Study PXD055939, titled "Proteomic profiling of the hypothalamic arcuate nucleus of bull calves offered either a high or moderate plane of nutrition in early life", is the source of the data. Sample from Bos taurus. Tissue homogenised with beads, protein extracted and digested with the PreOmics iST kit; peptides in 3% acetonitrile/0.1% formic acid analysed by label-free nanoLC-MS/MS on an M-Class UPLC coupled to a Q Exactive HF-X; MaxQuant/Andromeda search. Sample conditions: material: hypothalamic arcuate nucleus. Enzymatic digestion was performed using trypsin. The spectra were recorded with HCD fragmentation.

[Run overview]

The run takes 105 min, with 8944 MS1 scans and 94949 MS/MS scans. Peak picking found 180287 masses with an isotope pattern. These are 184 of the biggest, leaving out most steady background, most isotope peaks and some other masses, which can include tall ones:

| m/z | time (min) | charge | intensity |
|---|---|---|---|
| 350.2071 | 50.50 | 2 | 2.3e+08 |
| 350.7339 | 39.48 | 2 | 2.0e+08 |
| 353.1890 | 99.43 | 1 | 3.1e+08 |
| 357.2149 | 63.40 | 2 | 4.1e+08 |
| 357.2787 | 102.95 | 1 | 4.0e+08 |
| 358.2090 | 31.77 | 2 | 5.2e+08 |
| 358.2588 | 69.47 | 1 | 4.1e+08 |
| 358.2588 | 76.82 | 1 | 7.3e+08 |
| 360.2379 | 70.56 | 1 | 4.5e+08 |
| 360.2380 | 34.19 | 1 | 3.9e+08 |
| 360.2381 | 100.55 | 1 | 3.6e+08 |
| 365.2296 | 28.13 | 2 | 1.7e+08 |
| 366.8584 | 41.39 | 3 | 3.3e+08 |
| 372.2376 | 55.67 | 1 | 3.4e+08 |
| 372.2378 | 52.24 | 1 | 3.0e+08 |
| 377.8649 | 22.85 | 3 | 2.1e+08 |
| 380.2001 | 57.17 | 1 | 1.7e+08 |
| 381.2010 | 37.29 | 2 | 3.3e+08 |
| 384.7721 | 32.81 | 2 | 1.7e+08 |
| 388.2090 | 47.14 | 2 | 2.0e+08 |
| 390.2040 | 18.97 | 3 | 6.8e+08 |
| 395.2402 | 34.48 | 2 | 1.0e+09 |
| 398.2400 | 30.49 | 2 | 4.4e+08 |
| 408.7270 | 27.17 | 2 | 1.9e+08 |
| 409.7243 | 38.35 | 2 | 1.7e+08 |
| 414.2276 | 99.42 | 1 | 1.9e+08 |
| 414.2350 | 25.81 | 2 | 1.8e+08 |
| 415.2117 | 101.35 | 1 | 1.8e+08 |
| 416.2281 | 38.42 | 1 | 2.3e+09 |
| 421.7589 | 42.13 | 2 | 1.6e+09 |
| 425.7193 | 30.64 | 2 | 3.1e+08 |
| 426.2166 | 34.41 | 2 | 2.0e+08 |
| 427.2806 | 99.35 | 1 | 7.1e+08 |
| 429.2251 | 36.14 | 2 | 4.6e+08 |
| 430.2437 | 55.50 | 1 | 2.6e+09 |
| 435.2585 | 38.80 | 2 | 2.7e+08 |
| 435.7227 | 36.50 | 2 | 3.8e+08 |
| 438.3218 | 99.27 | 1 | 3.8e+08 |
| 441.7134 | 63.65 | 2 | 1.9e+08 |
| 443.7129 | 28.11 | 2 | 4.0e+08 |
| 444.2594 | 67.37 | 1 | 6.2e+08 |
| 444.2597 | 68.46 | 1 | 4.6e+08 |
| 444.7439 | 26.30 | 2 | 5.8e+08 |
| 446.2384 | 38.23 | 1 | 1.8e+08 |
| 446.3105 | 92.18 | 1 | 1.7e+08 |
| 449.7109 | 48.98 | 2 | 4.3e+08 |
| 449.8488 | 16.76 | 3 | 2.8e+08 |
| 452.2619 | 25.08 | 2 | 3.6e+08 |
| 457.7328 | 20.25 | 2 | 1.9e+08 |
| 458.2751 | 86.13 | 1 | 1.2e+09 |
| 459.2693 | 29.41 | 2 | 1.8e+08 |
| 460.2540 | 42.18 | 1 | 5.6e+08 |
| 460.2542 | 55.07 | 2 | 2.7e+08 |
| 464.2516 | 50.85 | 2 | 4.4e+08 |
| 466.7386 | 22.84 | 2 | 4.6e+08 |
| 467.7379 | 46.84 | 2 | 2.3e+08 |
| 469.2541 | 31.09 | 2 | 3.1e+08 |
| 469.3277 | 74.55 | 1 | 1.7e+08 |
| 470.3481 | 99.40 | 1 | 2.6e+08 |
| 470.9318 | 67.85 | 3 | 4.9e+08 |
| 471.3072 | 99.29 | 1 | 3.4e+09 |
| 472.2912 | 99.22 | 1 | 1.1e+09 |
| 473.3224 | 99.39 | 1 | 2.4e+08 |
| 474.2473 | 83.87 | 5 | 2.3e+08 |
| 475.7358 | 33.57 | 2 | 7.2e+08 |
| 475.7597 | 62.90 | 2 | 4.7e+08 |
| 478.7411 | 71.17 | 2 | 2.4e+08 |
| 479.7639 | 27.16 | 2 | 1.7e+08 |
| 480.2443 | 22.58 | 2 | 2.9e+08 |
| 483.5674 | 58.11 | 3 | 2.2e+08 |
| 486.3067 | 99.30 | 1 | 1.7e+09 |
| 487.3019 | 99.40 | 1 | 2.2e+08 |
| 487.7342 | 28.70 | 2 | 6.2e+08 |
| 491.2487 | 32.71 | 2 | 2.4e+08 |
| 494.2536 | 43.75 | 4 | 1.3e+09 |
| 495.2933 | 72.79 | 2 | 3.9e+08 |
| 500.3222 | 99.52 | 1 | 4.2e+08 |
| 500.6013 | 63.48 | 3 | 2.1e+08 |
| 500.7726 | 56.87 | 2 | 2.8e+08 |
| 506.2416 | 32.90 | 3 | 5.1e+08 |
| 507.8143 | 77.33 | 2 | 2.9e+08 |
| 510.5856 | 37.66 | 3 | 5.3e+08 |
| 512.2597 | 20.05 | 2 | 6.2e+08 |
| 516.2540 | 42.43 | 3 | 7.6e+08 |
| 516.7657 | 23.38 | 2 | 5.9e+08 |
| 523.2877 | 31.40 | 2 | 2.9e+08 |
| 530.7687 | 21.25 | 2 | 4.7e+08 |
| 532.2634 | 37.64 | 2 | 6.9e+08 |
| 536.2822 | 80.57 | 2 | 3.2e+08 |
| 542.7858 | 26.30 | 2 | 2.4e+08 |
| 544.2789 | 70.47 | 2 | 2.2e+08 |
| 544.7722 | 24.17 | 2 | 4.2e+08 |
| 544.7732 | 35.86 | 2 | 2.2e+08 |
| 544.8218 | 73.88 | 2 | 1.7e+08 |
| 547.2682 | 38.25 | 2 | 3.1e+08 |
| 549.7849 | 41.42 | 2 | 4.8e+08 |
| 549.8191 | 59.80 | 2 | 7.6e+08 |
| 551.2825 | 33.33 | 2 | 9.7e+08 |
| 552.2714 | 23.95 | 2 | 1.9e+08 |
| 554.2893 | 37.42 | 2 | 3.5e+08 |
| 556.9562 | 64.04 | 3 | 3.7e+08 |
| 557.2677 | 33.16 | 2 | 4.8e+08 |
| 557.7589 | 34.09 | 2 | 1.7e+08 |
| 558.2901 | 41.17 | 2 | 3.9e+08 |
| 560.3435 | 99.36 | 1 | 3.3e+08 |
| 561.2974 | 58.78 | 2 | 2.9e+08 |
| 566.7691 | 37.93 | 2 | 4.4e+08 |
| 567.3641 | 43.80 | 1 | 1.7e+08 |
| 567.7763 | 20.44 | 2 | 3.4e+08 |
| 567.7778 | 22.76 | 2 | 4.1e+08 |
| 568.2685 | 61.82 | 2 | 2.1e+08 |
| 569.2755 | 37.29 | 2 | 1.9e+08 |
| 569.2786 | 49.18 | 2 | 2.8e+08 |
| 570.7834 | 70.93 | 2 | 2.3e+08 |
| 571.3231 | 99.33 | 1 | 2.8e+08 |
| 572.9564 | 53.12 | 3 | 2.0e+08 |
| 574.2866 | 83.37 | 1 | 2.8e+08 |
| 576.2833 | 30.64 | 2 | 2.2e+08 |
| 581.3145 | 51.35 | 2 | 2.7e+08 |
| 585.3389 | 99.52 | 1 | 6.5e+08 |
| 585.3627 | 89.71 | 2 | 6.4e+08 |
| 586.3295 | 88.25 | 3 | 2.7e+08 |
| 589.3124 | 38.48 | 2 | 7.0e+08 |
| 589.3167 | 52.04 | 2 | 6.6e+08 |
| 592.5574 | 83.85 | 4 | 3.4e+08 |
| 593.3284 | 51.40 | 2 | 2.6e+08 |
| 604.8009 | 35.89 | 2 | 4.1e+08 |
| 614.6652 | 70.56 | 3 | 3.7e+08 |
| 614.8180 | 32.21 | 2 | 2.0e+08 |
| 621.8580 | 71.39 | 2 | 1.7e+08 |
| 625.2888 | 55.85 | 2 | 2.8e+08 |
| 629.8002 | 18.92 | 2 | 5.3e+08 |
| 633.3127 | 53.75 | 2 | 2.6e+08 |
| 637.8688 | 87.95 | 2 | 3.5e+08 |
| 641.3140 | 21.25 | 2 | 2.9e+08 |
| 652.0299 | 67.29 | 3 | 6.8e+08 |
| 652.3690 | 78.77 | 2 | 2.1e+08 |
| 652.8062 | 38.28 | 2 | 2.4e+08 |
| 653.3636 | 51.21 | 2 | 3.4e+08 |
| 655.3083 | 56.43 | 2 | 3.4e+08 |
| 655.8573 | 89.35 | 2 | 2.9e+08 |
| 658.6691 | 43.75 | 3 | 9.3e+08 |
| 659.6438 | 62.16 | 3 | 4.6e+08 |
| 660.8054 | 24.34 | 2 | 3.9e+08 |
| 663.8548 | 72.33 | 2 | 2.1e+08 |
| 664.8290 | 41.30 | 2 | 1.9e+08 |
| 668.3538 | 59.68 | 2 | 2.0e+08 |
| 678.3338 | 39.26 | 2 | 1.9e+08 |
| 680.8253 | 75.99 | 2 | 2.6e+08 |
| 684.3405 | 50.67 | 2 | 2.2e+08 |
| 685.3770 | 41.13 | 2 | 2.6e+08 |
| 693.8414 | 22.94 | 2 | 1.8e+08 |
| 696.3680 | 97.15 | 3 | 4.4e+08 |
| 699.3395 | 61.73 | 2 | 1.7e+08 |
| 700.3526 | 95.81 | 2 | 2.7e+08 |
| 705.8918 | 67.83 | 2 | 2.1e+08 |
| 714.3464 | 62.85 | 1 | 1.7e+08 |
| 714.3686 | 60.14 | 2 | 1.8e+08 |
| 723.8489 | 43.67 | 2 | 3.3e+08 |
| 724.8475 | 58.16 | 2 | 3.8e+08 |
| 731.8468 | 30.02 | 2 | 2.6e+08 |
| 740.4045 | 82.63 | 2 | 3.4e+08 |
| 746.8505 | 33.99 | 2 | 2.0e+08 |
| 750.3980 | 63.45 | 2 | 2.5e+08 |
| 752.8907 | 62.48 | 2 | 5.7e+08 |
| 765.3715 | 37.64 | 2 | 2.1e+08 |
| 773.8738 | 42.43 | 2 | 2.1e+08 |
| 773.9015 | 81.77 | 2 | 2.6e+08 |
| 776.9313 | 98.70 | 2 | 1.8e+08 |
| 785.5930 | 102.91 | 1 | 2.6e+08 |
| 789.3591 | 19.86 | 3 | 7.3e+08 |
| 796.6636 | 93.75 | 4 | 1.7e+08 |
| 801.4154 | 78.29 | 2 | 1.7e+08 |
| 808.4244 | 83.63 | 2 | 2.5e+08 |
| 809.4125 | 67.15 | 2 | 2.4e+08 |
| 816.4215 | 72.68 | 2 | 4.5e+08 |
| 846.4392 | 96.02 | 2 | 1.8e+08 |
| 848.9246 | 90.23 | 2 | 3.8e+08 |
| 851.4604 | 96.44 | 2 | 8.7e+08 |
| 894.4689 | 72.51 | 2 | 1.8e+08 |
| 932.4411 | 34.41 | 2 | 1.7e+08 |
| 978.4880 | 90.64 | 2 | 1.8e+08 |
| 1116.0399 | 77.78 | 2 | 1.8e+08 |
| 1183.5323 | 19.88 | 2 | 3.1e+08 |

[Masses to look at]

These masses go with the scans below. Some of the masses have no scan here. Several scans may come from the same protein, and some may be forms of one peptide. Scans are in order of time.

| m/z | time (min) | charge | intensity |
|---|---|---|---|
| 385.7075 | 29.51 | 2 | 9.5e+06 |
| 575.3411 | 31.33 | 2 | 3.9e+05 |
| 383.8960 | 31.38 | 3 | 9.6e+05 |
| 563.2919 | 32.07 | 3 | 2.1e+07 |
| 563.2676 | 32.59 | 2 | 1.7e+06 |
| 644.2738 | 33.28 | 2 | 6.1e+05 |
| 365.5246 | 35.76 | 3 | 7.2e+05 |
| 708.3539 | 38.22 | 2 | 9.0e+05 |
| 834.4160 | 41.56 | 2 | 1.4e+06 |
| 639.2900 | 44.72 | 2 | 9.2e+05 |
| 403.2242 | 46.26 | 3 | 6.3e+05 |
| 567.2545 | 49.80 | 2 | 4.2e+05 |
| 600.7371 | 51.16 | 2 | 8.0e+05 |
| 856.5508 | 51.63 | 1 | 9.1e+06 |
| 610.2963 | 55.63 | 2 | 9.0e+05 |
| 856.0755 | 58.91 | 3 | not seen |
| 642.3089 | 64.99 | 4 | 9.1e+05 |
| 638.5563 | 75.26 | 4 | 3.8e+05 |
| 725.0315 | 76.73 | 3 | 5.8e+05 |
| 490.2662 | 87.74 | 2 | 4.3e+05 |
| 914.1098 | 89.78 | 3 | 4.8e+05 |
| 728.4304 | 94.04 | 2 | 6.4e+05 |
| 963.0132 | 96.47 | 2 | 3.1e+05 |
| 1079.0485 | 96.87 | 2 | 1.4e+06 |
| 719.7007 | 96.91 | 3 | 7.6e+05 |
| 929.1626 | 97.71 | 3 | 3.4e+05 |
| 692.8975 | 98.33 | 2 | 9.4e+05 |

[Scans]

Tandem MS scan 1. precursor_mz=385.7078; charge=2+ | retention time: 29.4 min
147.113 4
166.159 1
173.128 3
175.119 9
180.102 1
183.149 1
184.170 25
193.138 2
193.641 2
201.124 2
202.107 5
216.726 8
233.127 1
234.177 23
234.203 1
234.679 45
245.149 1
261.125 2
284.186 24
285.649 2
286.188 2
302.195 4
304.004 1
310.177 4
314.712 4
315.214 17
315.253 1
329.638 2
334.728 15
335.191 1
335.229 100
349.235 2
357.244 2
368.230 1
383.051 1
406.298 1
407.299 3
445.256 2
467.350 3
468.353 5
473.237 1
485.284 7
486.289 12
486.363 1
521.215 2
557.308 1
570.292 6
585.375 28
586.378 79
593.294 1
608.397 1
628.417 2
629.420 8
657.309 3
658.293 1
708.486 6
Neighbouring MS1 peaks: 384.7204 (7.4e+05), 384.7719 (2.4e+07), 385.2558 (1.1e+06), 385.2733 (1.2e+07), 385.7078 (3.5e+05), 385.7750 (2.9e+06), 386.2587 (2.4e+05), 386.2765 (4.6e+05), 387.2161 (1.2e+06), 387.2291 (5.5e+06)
Fragment assignments: 147.11 y1; 473.24 y4; 570.29 y5; 285.65 y5++; 201.12 b2; 173.13 a2
First choice: SLPDPNK, more likely than not

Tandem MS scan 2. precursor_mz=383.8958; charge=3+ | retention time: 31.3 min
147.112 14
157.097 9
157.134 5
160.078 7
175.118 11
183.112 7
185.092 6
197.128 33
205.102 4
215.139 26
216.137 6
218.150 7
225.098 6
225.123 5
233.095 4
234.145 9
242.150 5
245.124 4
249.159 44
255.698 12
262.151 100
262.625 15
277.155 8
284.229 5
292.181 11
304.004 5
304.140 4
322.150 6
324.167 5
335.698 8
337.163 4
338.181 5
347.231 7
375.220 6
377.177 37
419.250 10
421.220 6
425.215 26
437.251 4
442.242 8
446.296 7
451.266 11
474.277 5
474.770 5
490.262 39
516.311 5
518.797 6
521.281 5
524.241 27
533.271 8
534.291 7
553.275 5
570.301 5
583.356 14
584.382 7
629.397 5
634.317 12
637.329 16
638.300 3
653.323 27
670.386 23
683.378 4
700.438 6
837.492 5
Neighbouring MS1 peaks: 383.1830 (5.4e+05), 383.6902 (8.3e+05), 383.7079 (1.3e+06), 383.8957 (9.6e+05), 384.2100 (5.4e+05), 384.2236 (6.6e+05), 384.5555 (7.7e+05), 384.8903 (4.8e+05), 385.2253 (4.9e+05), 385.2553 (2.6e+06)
Fragment assignments: 147.11 y1; 516.31 y5; 629.40 y6; 700.44 y7; 837.49 y8; 419.25 y8++; 518.80 y10++; 521.28 b5; 474.77 y9-NH3++; 157.13 a2
First choice: LAQHALAGIQK, highly likely

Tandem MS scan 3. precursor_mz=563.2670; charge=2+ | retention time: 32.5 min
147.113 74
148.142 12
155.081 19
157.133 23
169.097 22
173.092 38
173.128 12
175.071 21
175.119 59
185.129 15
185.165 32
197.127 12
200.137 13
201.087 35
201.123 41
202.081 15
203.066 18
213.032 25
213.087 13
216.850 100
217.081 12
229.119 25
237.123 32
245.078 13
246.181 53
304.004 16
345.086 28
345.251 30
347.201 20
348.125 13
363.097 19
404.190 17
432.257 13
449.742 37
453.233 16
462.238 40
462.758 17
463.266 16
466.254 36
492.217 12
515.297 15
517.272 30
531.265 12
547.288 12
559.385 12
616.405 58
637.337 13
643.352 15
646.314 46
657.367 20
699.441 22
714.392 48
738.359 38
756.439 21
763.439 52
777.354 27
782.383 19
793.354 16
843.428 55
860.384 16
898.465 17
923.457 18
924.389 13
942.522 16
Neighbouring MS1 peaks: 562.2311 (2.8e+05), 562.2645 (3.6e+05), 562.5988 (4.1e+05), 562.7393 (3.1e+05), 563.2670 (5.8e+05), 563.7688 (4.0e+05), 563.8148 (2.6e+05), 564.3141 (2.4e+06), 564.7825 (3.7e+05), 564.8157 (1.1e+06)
Fragment assignments: 147.11 y1; 246.18 y2; 345.25 y3; 559.39 y5; 616.41 y6; 763.44 y7; 462.24 y8++; 203.07 b2; 363.10 b3; 699.44 y7-CH4SO; 453.23 y8-H2O++; 345.09 b3-H2O; 175.07 a2; 531.27 precursor-CH4SO++
First choice: DSC[Carbamidomethyl]M[Oxidation]GTLVVK, almost certain

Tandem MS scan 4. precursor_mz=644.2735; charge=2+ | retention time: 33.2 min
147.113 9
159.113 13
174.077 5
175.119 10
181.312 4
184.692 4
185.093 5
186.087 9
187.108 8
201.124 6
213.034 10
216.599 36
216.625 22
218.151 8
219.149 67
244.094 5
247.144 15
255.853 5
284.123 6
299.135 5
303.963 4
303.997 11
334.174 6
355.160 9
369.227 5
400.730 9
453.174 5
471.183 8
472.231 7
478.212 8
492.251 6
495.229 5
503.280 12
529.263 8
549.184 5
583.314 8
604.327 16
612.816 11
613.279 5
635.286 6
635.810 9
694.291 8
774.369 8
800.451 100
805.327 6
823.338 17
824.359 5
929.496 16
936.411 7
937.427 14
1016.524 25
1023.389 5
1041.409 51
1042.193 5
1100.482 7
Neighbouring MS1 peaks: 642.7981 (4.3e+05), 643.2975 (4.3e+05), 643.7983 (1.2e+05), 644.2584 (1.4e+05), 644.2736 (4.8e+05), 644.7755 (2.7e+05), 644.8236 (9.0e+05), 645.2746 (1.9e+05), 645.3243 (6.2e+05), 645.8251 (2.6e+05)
Fragment assignments: 147.11 y1; 478.21 y4; 694.29 y6; 823.34 y7; 1041.41 y9; 247.14 b2; 334.17 b3; 805.33 y7-H2O; 1023.39 y9-H2O; 219.15 a2
First choice: FVSMETDSDEK, almost certain

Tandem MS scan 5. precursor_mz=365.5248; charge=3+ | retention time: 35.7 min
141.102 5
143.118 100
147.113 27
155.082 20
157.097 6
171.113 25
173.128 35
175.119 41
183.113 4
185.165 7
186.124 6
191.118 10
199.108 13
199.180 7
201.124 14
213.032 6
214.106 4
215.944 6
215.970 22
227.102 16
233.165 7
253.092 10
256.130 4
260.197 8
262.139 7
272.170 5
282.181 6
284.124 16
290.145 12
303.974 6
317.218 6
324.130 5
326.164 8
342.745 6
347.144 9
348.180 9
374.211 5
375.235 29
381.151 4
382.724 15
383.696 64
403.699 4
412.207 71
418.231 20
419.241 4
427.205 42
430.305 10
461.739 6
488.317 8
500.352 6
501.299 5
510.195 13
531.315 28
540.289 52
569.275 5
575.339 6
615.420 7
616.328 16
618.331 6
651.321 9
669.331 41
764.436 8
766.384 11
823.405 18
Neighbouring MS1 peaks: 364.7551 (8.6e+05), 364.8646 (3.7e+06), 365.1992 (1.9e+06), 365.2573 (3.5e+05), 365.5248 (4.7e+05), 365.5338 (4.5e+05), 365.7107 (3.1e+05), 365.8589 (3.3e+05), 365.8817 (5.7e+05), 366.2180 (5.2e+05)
Fragment assignments: 175.12 y1; 375.24 y3; 488.32 y4; 253.09 b2; 324.13 b3; 381.15 b4; 510.20 b5
First choice: DHAGEPLSLR, highly likely
Another precursor seems to contribute: GLVGPELHDR [z=3] - 171.11 b2; 290.15 y2; 427.21 y3; 540.29 y4; 669.33 y5; 766.38 y6; 823.41 y7

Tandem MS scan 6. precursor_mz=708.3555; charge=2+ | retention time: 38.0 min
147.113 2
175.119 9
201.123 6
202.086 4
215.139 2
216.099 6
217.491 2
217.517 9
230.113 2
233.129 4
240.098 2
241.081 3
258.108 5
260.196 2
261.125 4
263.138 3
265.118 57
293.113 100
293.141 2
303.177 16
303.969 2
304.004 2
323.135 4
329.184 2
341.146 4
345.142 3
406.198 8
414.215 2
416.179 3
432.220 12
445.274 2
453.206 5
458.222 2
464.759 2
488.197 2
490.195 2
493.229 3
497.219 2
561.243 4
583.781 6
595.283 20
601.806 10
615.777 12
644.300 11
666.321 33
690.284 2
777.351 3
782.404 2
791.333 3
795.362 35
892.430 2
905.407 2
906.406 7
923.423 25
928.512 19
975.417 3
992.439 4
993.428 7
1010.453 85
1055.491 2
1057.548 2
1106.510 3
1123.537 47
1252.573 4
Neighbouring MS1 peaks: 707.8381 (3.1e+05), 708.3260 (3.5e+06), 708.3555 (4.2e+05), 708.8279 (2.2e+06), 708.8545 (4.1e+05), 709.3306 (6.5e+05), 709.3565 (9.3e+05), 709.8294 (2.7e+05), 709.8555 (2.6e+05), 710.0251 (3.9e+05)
Fragment assignments: 147.11 y1; 445.27 y4; 928.51 y9; 464.76 y9++; 1057.55 y10; 488.20 b4; 341.15 b3-H2O; 1252.57 b12-NH3
First choice: ETQEPSDAIAQVK, about even or EQTEPSDAIAQVK, less likely
These differ by one swap of neighbours.
Another precursor seems to contribute: YEISQEAYEQR [z=2] - 175.12 y1; 293.11 b2; 303.18 y2; 406.20 b3; 432.22 y3; 493.23 b4; 595.28 y4; 666.32 y5; 795.36 y6; 923.42 y7; 1010.45 y8; 1123.54 y9

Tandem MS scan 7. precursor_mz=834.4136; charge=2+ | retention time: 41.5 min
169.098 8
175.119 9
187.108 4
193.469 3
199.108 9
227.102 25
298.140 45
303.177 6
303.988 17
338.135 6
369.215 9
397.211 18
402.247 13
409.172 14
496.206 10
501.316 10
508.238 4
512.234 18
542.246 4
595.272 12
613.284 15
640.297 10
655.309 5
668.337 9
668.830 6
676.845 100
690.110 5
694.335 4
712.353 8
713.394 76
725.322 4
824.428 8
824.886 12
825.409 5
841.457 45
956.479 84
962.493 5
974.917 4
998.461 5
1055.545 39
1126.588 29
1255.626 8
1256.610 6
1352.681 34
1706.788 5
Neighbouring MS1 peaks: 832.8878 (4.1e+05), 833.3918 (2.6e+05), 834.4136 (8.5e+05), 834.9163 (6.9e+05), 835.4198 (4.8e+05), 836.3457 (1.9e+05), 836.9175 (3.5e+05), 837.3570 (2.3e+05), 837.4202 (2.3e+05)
Fragment assignments: 175.12 y1; 303.18 y2; 402.25 y3; 501.32 y4; 713.39 y6; 841.46 y7; 956.48 y8; 1055.55 y9; 1126.59 y10; 1255.63 y11; 1352.68 y12; 676.85 y12++; 187.11 b2; 542.25 b5; 613.28 b6; 712.35 b7; 824.43 y7-NH3; 668.34 y12-NH3++; 169.10 b2-H2O; 298.14 b3-H2O; 595.27 b6-H2O; 694.34 b7-H2O; 825.41 precursor-H2O++; 199.11 internal EP-CO; 227.10 internal EP; 397.21 internal PEAV; 512.23 internal PEAVD; 640.30 internal PEAVDQ
First choice: VSEPEAVDQPDVVQR, almost certain

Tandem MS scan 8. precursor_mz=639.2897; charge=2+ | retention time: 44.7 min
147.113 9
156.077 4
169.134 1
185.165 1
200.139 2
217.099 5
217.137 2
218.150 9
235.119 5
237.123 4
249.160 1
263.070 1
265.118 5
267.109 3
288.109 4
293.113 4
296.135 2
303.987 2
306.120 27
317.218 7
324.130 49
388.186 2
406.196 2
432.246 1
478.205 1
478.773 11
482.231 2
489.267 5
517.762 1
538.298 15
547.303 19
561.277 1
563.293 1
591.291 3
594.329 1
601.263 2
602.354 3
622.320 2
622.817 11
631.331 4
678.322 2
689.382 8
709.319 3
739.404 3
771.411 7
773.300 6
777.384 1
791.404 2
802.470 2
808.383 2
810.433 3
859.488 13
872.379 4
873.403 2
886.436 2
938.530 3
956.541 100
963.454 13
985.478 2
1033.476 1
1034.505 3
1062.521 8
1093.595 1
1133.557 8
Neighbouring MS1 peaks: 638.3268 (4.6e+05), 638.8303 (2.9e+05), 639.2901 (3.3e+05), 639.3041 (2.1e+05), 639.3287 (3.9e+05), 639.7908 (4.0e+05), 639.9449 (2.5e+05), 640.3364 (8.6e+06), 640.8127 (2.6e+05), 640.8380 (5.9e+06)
Fragment assignments: 147.11 y1; 601.26 y5; 773.30 y7; 872.38 y8; 985.48 y9; 293.11 b2; 406.20 b3; 709.32 y7-CH4SO; 808.38 y8-CH4SO; 388.19 b3-H2O; 265.12 a2
First choice: EYLVGDYSM[Oxidation]GK, highly likely
Another precursor seems to contribute: LMM[Oxidation]DPLSGQNR [z=2] - 561.28 y5; 771.41 y7; 886.44 y8; 1033.48 y9

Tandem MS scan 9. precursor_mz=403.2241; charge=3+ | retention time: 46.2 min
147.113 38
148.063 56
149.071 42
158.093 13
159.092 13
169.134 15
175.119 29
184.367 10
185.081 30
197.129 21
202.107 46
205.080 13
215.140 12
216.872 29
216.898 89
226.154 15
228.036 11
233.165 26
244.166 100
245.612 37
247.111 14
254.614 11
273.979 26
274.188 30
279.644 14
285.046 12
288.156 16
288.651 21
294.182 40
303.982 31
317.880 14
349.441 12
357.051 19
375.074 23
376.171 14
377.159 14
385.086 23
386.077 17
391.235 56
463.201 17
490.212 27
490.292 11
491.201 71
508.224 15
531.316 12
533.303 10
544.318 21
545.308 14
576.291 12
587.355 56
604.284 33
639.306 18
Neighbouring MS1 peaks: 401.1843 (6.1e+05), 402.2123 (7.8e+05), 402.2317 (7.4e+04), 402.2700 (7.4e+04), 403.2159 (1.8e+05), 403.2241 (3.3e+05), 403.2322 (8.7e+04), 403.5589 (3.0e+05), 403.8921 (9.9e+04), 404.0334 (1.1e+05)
Fragment assignments: 147.11 y1; 244.17 y2; 391.24 y3; 587.36 y5; 294.18 y5++; 508.22 b4; 254.61 b4++; 226.15 y2-H2O; 376.17 b3-H2O; 377.16 b3-NH3; 490.21 b4-H2O; 491.20 b4-NH3; 245.61 b4-H2O++; 604.28 b5-NH3
First choice: QQHNLPVFPK, almost certain

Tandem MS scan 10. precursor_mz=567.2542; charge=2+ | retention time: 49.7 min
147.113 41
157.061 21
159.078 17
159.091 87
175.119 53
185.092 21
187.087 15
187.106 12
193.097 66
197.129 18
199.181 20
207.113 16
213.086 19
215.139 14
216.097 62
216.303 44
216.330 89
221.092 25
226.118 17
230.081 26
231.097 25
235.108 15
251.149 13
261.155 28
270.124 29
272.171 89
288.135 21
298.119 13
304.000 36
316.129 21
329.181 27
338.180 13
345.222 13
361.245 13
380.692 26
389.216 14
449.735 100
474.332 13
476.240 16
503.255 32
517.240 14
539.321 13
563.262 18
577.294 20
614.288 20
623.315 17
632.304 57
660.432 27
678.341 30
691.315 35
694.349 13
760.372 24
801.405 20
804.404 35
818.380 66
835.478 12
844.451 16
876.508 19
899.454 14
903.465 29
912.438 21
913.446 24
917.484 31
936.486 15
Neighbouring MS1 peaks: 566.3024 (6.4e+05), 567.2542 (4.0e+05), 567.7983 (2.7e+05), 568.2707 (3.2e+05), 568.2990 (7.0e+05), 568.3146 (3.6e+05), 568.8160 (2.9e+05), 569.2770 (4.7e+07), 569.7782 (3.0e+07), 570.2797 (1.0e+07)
Fragment assignments: 147.11 y1; 261.16 y2; 389.22 y4; 503.26 y5; 632.30 y6; 818.38 y7; 316.13 b2; 614.29 y6-H2O; 298.12 b2-H2O; 288.14 a2; 159.09 immonium W
First choice: EWWENAGNK, almost certain

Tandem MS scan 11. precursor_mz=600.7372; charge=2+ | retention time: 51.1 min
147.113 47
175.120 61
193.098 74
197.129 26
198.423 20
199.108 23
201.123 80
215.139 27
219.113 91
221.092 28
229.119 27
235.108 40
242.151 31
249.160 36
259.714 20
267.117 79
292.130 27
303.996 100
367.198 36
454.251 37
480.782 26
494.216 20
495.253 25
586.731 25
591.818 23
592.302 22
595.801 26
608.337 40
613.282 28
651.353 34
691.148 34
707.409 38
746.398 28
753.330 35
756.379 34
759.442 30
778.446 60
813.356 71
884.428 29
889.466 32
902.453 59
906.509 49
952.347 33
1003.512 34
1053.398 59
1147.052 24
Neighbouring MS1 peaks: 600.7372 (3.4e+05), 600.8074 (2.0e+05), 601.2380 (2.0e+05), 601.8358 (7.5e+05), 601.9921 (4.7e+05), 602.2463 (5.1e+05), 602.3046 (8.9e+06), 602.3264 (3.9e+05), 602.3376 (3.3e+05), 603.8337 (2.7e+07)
Fragment assignments: none made
First choice: unidentified

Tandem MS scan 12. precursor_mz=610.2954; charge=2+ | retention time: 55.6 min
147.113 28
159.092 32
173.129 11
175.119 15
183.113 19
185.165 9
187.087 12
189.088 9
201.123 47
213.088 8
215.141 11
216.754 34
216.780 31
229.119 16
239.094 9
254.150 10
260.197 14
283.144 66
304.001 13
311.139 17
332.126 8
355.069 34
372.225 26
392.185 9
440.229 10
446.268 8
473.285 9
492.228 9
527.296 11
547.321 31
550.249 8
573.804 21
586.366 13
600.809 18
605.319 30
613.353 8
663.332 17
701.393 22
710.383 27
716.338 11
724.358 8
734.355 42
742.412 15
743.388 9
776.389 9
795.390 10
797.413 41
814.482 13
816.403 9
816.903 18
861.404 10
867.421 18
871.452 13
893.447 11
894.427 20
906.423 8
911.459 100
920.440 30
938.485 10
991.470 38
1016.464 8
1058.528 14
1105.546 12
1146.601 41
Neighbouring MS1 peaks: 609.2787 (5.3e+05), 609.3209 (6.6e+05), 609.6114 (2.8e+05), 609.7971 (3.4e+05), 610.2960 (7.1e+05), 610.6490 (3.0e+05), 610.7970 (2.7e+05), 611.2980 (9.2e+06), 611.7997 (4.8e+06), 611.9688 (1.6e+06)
Fragment assignments: 147.11 y1; 492.23 y4; 605.32 y5; 734.36 y6; 920.44 y7; 991.47 y8; 229.12 b2; 716.34 y6-H2O; 201.12 a2; 159.09 immonium W
First choice: EVAWELEESK, almost certain

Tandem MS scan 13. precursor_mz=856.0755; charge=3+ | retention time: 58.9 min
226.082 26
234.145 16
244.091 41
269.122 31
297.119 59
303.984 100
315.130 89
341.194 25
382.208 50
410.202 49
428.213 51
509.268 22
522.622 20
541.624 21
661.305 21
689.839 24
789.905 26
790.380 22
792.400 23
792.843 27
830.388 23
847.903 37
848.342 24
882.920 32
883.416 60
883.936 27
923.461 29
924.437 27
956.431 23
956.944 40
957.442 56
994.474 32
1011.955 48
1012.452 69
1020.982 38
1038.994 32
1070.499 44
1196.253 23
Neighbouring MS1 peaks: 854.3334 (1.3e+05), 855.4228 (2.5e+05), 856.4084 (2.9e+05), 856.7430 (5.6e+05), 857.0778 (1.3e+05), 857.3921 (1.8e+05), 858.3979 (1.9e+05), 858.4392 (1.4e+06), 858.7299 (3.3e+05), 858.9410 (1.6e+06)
Fragment assignments: 341.19 y3; 792.40 y7; 923.46 y8; 994.47 y9; 789.91 y15++; 882.92 y17++; 956.43 y18++; 244.09 b2; 315.13 b3; 428.21 b4; 924.44 y18-CH4SO++; 1011.96 y19-NH3++; 226.08 b2-H2O; 297.12 b3-H2O; 410.20 b4-H2O; 509.27 b5-H2O; 883.42 y17++ isotope; 1012.45 y19-NH3++ isotope
First choice: ENALVQM[Oxidation]ADGSQAQLAMSHLNGHK, highly likely

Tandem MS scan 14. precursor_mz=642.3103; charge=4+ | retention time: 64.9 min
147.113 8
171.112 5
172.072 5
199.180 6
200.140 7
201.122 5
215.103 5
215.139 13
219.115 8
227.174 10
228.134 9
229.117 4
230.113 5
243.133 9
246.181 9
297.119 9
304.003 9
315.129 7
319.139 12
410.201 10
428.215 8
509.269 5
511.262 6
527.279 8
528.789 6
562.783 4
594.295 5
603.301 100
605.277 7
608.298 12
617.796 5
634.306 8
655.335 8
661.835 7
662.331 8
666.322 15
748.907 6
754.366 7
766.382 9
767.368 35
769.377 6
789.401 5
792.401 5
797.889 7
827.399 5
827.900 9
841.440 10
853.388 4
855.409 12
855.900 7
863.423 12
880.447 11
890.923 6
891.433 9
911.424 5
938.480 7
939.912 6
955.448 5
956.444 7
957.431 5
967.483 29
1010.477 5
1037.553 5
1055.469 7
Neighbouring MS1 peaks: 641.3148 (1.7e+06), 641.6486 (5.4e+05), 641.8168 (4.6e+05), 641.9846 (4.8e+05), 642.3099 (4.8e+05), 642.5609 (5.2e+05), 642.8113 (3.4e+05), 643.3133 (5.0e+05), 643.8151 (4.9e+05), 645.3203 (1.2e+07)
The same neutral mass as scan 13, at another charge, but 6 min later. A modification may sit on another residue here, which would move the fragments between the two sites. Recurring here: that scan's b3, b4, y7 and y18++.
Fragment assignments: 147.11 y1; 792.40 y7; 1010.48 y9; 661.84 y12++; 769.38 y14++; 797.89 y15++; 855.41 y16++; 890.92 y17++; 594.30 y17+++; 956.44 y18++; 315.13 b3; 428.22 b4; 527.28 b5; 655.34 b6; 617.80 y11-NH3++; 297.12 b3-H2O; 410.20 b4-H2O; 509.27 b5-H2O; 662.33 y12++ isotope; 891.43 y17++ isotope
First choice: ENALVQMADGSQAQLAM[Oxidation]SHLNGHK, almost certain

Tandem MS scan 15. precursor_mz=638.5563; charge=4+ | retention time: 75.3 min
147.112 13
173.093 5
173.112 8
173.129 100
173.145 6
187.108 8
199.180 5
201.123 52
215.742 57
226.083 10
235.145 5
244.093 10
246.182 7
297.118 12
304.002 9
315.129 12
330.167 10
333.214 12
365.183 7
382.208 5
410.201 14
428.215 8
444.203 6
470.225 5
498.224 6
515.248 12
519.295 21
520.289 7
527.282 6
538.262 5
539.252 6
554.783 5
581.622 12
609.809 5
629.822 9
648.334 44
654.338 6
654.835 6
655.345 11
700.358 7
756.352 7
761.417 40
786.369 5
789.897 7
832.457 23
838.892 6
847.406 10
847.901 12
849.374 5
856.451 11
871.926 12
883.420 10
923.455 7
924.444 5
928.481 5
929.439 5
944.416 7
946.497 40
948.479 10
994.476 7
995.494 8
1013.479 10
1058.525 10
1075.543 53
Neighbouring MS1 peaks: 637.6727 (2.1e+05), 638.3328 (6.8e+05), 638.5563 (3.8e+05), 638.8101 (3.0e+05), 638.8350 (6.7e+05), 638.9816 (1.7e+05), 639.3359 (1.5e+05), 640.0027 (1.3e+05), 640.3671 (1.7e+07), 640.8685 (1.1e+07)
Relative to scan 13, the neutral mass is about 15.01 Da lighter. Recurring here: scan 13's b2, b3 and b4.
Fragment assignments: 147.11 y1; 924.44 y8; 554.78 y10++; 654.34 y12++; 847.90 y16++; 883.42 y17++; 244.09 b2; 315.13 b3; 428.22 b4; 527.28 b5; 655.35 b6; 786.37 b7; 609.81 y11-H2O++; 838.89 y16-H2O++; 226.08 b2-H2O; 297.12 b3-H2O; 410.20 b4-H2O; 654.84 y12++ isotope
First choice: ENALVQMADGSQAQLAMSHLN[Deamidated]GHK, more likely than not or ENALVQMADGSQAQ[Deamidated]LAMSHLNGHK, less likely
These differ only in where the modification sits.

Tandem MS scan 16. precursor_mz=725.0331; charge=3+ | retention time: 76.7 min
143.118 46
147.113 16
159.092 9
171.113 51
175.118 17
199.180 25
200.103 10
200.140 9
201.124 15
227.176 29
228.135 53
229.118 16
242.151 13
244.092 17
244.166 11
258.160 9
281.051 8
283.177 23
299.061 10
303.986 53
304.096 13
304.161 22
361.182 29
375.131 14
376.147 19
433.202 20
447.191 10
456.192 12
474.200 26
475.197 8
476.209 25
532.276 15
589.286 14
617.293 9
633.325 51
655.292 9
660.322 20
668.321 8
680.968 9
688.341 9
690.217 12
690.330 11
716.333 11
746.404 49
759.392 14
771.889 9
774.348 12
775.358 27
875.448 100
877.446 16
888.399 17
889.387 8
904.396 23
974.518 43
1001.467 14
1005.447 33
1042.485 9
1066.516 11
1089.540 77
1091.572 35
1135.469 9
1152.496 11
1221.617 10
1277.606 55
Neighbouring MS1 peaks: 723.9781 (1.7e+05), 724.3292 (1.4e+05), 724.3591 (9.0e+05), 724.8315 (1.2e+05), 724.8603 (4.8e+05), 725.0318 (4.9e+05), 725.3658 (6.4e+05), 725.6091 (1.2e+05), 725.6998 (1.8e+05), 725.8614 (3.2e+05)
Fragment assignments: 175.12 y1; 304.16 y2; 361.18 y3; 476.21 y4; 589.29 y5; 660.32 y6; 775.36 y7; 904.40 y8; 1005.45 y9; 1152.50 y10; 774.35 y14++; 227.18 b2; 1135.47 y10-NH3; 199.18 a2
First choice: ILLQGTPVAQM[Oxidation]TEDAIDGER, almost certain
Another precursor seems to contribute: VAGMDVELTVEER [z=2] - 171.11 b2; 228.14 b3; 433.20 y3; 474.20 b5; 746.40 y6; 875.45 y7; 974.52 y8; 1089.54 y9; 1277.61 y11

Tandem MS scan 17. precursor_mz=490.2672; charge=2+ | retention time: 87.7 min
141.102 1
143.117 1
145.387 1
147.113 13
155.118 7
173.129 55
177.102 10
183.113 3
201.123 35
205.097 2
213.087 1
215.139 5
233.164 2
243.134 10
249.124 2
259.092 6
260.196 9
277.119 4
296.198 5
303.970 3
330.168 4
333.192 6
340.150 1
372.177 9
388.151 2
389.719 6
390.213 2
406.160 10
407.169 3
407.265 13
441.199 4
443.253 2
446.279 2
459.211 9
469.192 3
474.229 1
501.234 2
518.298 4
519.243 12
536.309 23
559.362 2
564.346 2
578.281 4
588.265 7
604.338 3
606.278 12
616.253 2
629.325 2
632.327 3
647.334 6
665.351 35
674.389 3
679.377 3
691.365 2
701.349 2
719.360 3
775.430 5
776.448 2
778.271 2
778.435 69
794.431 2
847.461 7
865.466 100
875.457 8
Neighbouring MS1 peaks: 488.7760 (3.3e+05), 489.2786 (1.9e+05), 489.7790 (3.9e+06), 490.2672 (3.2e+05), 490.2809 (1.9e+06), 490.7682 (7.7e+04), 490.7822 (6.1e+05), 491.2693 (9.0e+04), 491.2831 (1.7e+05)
Fragment assignments: 147.11 y1; 333.19 y2; 446.28 y3; 559.36 y4; 674.39 y5; 775.43 y6; 205.10 b2; 647.33 b6; 629.33 b6-H2O; 177.10 a2
First choice: GFTDLIWK, highly likely

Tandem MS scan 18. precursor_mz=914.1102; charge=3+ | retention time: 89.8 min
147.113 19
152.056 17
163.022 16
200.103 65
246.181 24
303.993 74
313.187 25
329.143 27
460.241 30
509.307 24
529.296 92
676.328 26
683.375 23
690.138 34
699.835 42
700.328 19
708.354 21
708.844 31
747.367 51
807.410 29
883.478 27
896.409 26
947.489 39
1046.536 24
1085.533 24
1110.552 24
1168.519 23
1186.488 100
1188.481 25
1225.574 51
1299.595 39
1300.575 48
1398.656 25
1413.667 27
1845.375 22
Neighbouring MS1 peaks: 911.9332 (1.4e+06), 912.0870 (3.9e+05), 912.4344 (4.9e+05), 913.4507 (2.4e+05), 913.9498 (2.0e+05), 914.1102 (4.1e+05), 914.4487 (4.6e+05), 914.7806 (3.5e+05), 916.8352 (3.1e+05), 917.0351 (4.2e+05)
Fragment assignments: 147.11 y1; 246.18 y2; 529.30 y5; 676.33 y6; 747.37 y7; 947.49 y9; 1110.55 y10; 1225.57 y11; 1085.53 b10; 708.84 b13++; 683.38 y7-CH4SO; 1398.66 b13-H2O; 699.84 b13-H2O++; 700.33 b13-NH3++
First choice: ASQSQLFHSVTETVDYSLAM[Oxidation]PGEVK, highly likely

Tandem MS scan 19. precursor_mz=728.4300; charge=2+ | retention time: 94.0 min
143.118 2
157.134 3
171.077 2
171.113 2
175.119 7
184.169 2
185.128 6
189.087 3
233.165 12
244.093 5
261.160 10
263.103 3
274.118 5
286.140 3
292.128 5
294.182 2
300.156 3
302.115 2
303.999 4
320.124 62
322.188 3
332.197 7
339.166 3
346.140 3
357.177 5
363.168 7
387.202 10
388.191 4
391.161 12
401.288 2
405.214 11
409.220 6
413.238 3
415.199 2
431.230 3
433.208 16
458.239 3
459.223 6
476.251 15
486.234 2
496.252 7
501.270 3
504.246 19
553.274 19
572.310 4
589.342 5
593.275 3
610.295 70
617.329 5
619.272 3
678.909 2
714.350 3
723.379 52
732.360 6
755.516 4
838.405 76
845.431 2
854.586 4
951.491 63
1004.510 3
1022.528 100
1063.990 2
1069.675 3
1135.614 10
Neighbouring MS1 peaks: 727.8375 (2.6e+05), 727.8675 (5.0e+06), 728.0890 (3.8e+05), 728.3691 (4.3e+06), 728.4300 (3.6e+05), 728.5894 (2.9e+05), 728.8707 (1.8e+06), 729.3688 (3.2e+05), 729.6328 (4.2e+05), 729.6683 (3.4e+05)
Fragment assignments: 175.12 y1; 401.29 y3; 755.52 y6; 854.59 y7; 1069.68 y9; 171.11 b2; 143.12 a2
First choice: GLSESQVQLLLLR, highly likely
Another precursor seems to contribute: GDFIALDLGGSSFR [z=2] - 320.12 b3; 322.19 y2; 409.22 y3; 433.21 b4; 496.25 y4; 504.25 b5; 553.27 y5; 610.30 y6; 617.33 b6; 723.38 y7; 732.36 b7; 838.41 y8; 951.49 y9; 1022.53 y10; 1135.61 y11

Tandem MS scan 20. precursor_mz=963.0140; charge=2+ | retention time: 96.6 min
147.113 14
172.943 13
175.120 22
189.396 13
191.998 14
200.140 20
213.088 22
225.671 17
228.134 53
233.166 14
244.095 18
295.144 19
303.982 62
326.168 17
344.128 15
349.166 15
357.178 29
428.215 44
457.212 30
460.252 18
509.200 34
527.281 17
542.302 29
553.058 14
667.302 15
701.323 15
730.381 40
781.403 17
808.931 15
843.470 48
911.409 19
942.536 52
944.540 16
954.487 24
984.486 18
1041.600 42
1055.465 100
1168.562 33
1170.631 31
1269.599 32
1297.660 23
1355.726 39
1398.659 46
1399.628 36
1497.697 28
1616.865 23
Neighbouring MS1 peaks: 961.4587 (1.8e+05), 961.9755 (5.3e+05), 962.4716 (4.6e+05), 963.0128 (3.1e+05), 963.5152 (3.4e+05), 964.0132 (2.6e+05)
Fragment assignments: 147.11 y1; 460.25 y4; 730.38 y7; 843.47 y8; 942.54 y9; 1041.60 y10; 1170.63 y11; 1355.73 y13; 326.17 b3; 457.21 b4; 200.14 y2-H2O; 542.30 y5-NH3; 667.30 b6-NH3; 954.49 precursor-NH3++; 344.13 internal PDM; 428.22 internal LNAE
First choice: LPDMLNAEVVLGNVQNAK, almost certain

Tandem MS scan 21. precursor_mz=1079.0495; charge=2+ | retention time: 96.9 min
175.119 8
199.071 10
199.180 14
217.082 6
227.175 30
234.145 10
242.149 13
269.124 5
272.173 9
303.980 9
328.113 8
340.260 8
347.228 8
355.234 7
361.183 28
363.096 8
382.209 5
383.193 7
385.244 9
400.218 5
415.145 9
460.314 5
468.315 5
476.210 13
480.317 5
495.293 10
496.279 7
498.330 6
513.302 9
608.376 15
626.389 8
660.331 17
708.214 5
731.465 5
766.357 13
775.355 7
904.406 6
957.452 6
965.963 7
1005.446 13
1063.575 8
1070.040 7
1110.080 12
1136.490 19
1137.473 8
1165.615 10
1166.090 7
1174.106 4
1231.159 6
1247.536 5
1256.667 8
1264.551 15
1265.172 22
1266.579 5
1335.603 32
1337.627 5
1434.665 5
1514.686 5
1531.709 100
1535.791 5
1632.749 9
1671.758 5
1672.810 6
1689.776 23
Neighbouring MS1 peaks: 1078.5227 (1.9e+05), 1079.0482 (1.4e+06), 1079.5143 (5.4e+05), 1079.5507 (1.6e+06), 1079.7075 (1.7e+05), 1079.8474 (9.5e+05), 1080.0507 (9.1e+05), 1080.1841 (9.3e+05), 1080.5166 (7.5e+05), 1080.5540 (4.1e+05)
Against scan 16, this peptide measures about 15.99 Da lighter. The peaks in common include scan 16's b2, y1, y3, y4, y6, y7, y8 and y9. Moved by the same mass, divided by the ion's charge: that scan's y10 to 1136.49, y14++ to 766.36.
Fragment assignments: 175.12 y1; 361.18 y3; 476.21 y4; 660.33 y6; 775.36 y7; 904.41 y8; 1005.45 y9; 1136.49 y10; 1264.55 y11; 1434.67 y13; 1531.71 y14; 766.36 y14++; 1632.75 y15; 1689.78 y16; 965.96 y18++; 227.18 b2; 340.26 b3; 468.32 b4; 626.39 b6; 1514.69 y14-NH3; 1671.76 y16-H2O; 957.45 y18-NH3++; 608.38 b6-H2O; 199.18 a2; 1070.04 precursor-H2O++; 242.15 internal LQ; 355.23 internal LLQ; 400.22 internal LQGT
First choice: ILLQGTPVAQMTEDAIDGER, almost certain

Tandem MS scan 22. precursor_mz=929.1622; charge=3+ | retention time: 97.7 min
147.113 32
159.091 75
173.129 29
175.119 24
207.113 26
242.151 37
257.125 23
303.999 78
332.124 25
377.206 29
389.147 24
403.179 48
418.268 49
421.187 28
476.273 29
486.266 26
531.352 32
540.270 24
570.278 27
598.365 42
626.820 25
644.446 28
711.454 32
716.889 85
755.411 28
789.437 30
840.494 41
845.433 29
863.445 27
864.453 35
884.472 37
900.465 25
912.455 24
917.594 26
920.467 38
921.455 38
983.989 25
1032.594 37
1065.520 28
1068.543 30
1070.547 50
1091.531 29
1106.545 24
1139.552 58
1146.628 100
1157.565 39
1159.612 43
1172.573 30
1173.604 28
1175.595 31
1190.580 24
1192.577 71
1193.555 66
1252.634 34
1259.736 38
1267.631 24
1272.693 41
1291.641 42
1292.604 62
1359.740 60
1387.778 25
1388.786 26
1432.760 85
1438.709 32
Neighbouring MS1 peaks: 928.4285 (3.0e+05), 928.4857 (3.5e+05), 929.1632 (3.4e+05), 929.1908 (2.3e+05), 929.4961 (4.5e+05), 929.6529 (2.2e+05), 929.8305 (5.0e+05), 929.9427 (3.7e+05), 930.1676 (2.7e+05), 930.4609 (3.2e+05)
Fragment assignments: 147.11 y1; 418.27 y4; 531.35 y5; 644.45 y6; 1032.59 y10; 1146.63 y11; 1259.74 y12; 1387.78 y13; 755.41 b7; 884.47 b8; 1157.57 b11; 1139.55 b11-H2O; 1252.63 b12-H2O; 1388.79 y13 isotope
First choice: VPIVM[Oxidation]AQEGESLQQLNDSSVIISALK, highly likely

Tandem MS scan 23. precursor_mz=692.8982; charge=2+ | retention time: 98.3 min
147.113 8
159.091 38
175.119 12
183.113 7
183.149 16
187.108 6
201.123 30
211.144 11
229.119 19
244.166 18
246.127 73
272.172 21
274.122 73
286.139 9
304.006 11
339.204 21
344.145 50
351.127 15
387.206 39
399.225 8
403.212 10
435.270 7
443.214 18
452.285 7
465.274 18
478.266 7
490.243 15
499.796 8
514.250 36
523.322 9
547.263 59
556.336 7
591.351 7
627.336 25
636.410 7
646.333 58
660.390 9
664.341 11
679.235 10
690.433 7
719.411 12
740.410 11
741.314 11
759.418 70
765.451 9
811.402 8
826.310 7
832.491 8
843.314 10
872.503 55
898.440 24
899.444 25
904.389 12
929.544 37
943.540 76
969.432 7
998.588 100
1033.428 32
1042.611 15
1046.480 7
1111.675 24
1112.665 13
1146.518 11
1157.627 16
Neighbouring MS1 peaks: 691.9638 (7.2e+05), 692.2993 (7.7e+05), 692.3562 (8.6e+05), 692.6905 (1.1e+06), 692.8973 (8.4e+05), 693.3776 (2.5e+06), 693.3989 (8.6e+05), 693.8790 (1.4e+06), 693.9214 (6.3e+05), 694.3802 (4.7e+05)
Fragment assignments: 147.11 y1; 660.39 y6; 998.59 y9; 499.80 y9++; 1111.68 y10; 556.34 y10++; 274.12 b2; 387.21 b3; 246.13 a2; 339.20 internal PLQ; 452.29 internal LPLQ; 523.32 internal PLQLA; 636.41 internal PLQLAL
First choice: C[Carbamidomethyl]LLPLQLALESK, highly likely

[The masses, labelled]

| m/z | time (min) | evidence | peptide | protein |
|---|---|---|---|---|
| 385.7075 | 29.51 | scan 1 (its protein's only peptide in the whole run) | SLPDPNK (uncertain) | ACCSL, if the peptide is right (rests on one peptide) |
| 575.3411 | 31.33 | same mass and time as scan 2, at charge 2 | LAQHALAGIQK | ARFGEF3 |
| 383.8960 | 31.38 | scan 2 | LAQHALAGIQK | ARFGEF3 |
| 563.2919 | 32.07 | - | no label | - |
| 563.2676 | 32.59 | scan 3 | DSC[Carbamidomethyl]M[Oxidation]GTLVVK | C3 |
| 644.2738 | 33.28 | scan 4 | FVSMETDSDEK | ARFGEF3 |
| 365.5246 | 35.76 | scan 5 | DHAGEPLSLR | ARFGEF3 |
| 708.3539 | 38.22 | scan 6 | ETQEPSDAIAQVK (uncertain) | ARFGEF3, if the peptide is right |
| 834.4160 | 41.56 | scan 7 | VSEPEAVDQPDVVQR | ARFGEF3 |
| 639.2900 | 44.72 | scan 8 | EYLVGDYSM[Oxidation]GK | ARFGEF3 |
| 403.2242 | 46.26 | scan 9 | QQHNLPVFPK | ARFGEF3 |
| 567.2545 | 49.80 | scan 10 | EWWENAGNK | ARFGEF3 |
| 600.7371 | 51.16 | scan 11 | no label | - |
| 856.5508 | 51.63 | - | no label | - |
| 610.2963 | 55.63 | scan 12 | EVAWELEESK | AMPD3 |
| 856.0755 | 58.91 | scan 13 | ENALVQM[Oxidation]ADGSQAQLAMSHLNGHK | PTBP1 |
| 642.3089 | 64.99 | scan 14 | ENALVQMADGSQAQLAM[Oxidation]SHLNGHK | PTBP1 |
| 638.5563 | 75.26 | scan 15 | ENALVQMADGSQAQLAMSHLN[Deamidated]GHK (site uncertain) | PTBP1 |
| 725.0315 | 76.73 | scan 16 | ILLQGTPVAQM[Oxidation]TEDAIDGER | C3 |
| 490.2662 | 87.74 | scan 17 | GFTDLIWK | ARFGEF3 |
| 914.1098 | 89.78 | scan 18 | ASQSQLFHSVTETVDYSLAM[Oxidation]PGEVK | ARFGEF3 |
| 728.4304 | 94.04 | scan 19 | GLSESQVQLLLLR | ARFGEF3 |
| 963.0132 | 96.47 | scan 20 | LPDMLNAEVVLGNVQNAK | SNRNP200 |
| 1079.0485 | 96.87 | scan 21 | ILLQGTPVAQMTEDAIDGER | C3 |
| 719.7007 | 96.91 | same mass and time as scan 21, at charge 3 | ILLQGTPVAQMTEDAIDGER | C3 |
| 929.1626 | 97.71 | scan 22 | VPIVM[Oxidation]AQEGESLQQLNDSSVIISALK | PTGES2 |
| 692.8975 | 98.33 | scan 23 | C[Carbamidomethyl]LLPLQLALESK | ARFGEF3 |

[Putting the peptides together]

- Scans 2, 4, 5, 7, 8, 9, 10, 17, 18, 19 and 23: 11 peptides of ARFGEF family member 3 (ARFGEF3, E1BPS4). These scans cover residues 49-60, 64-74, 81-91, 251-258, 445-457, 551-565, 1146-1170, 1315-1325, 1969-1978, 2003-2011 and 2033-2042 of its 2176 residues. Scan 6 may belong here too.
- Scans 3, 16 and 21: 2 peptides of Complement C3 (C3, Q2UVX4). These scans cover residues 555-564 and 979-998 of its 1661 residues.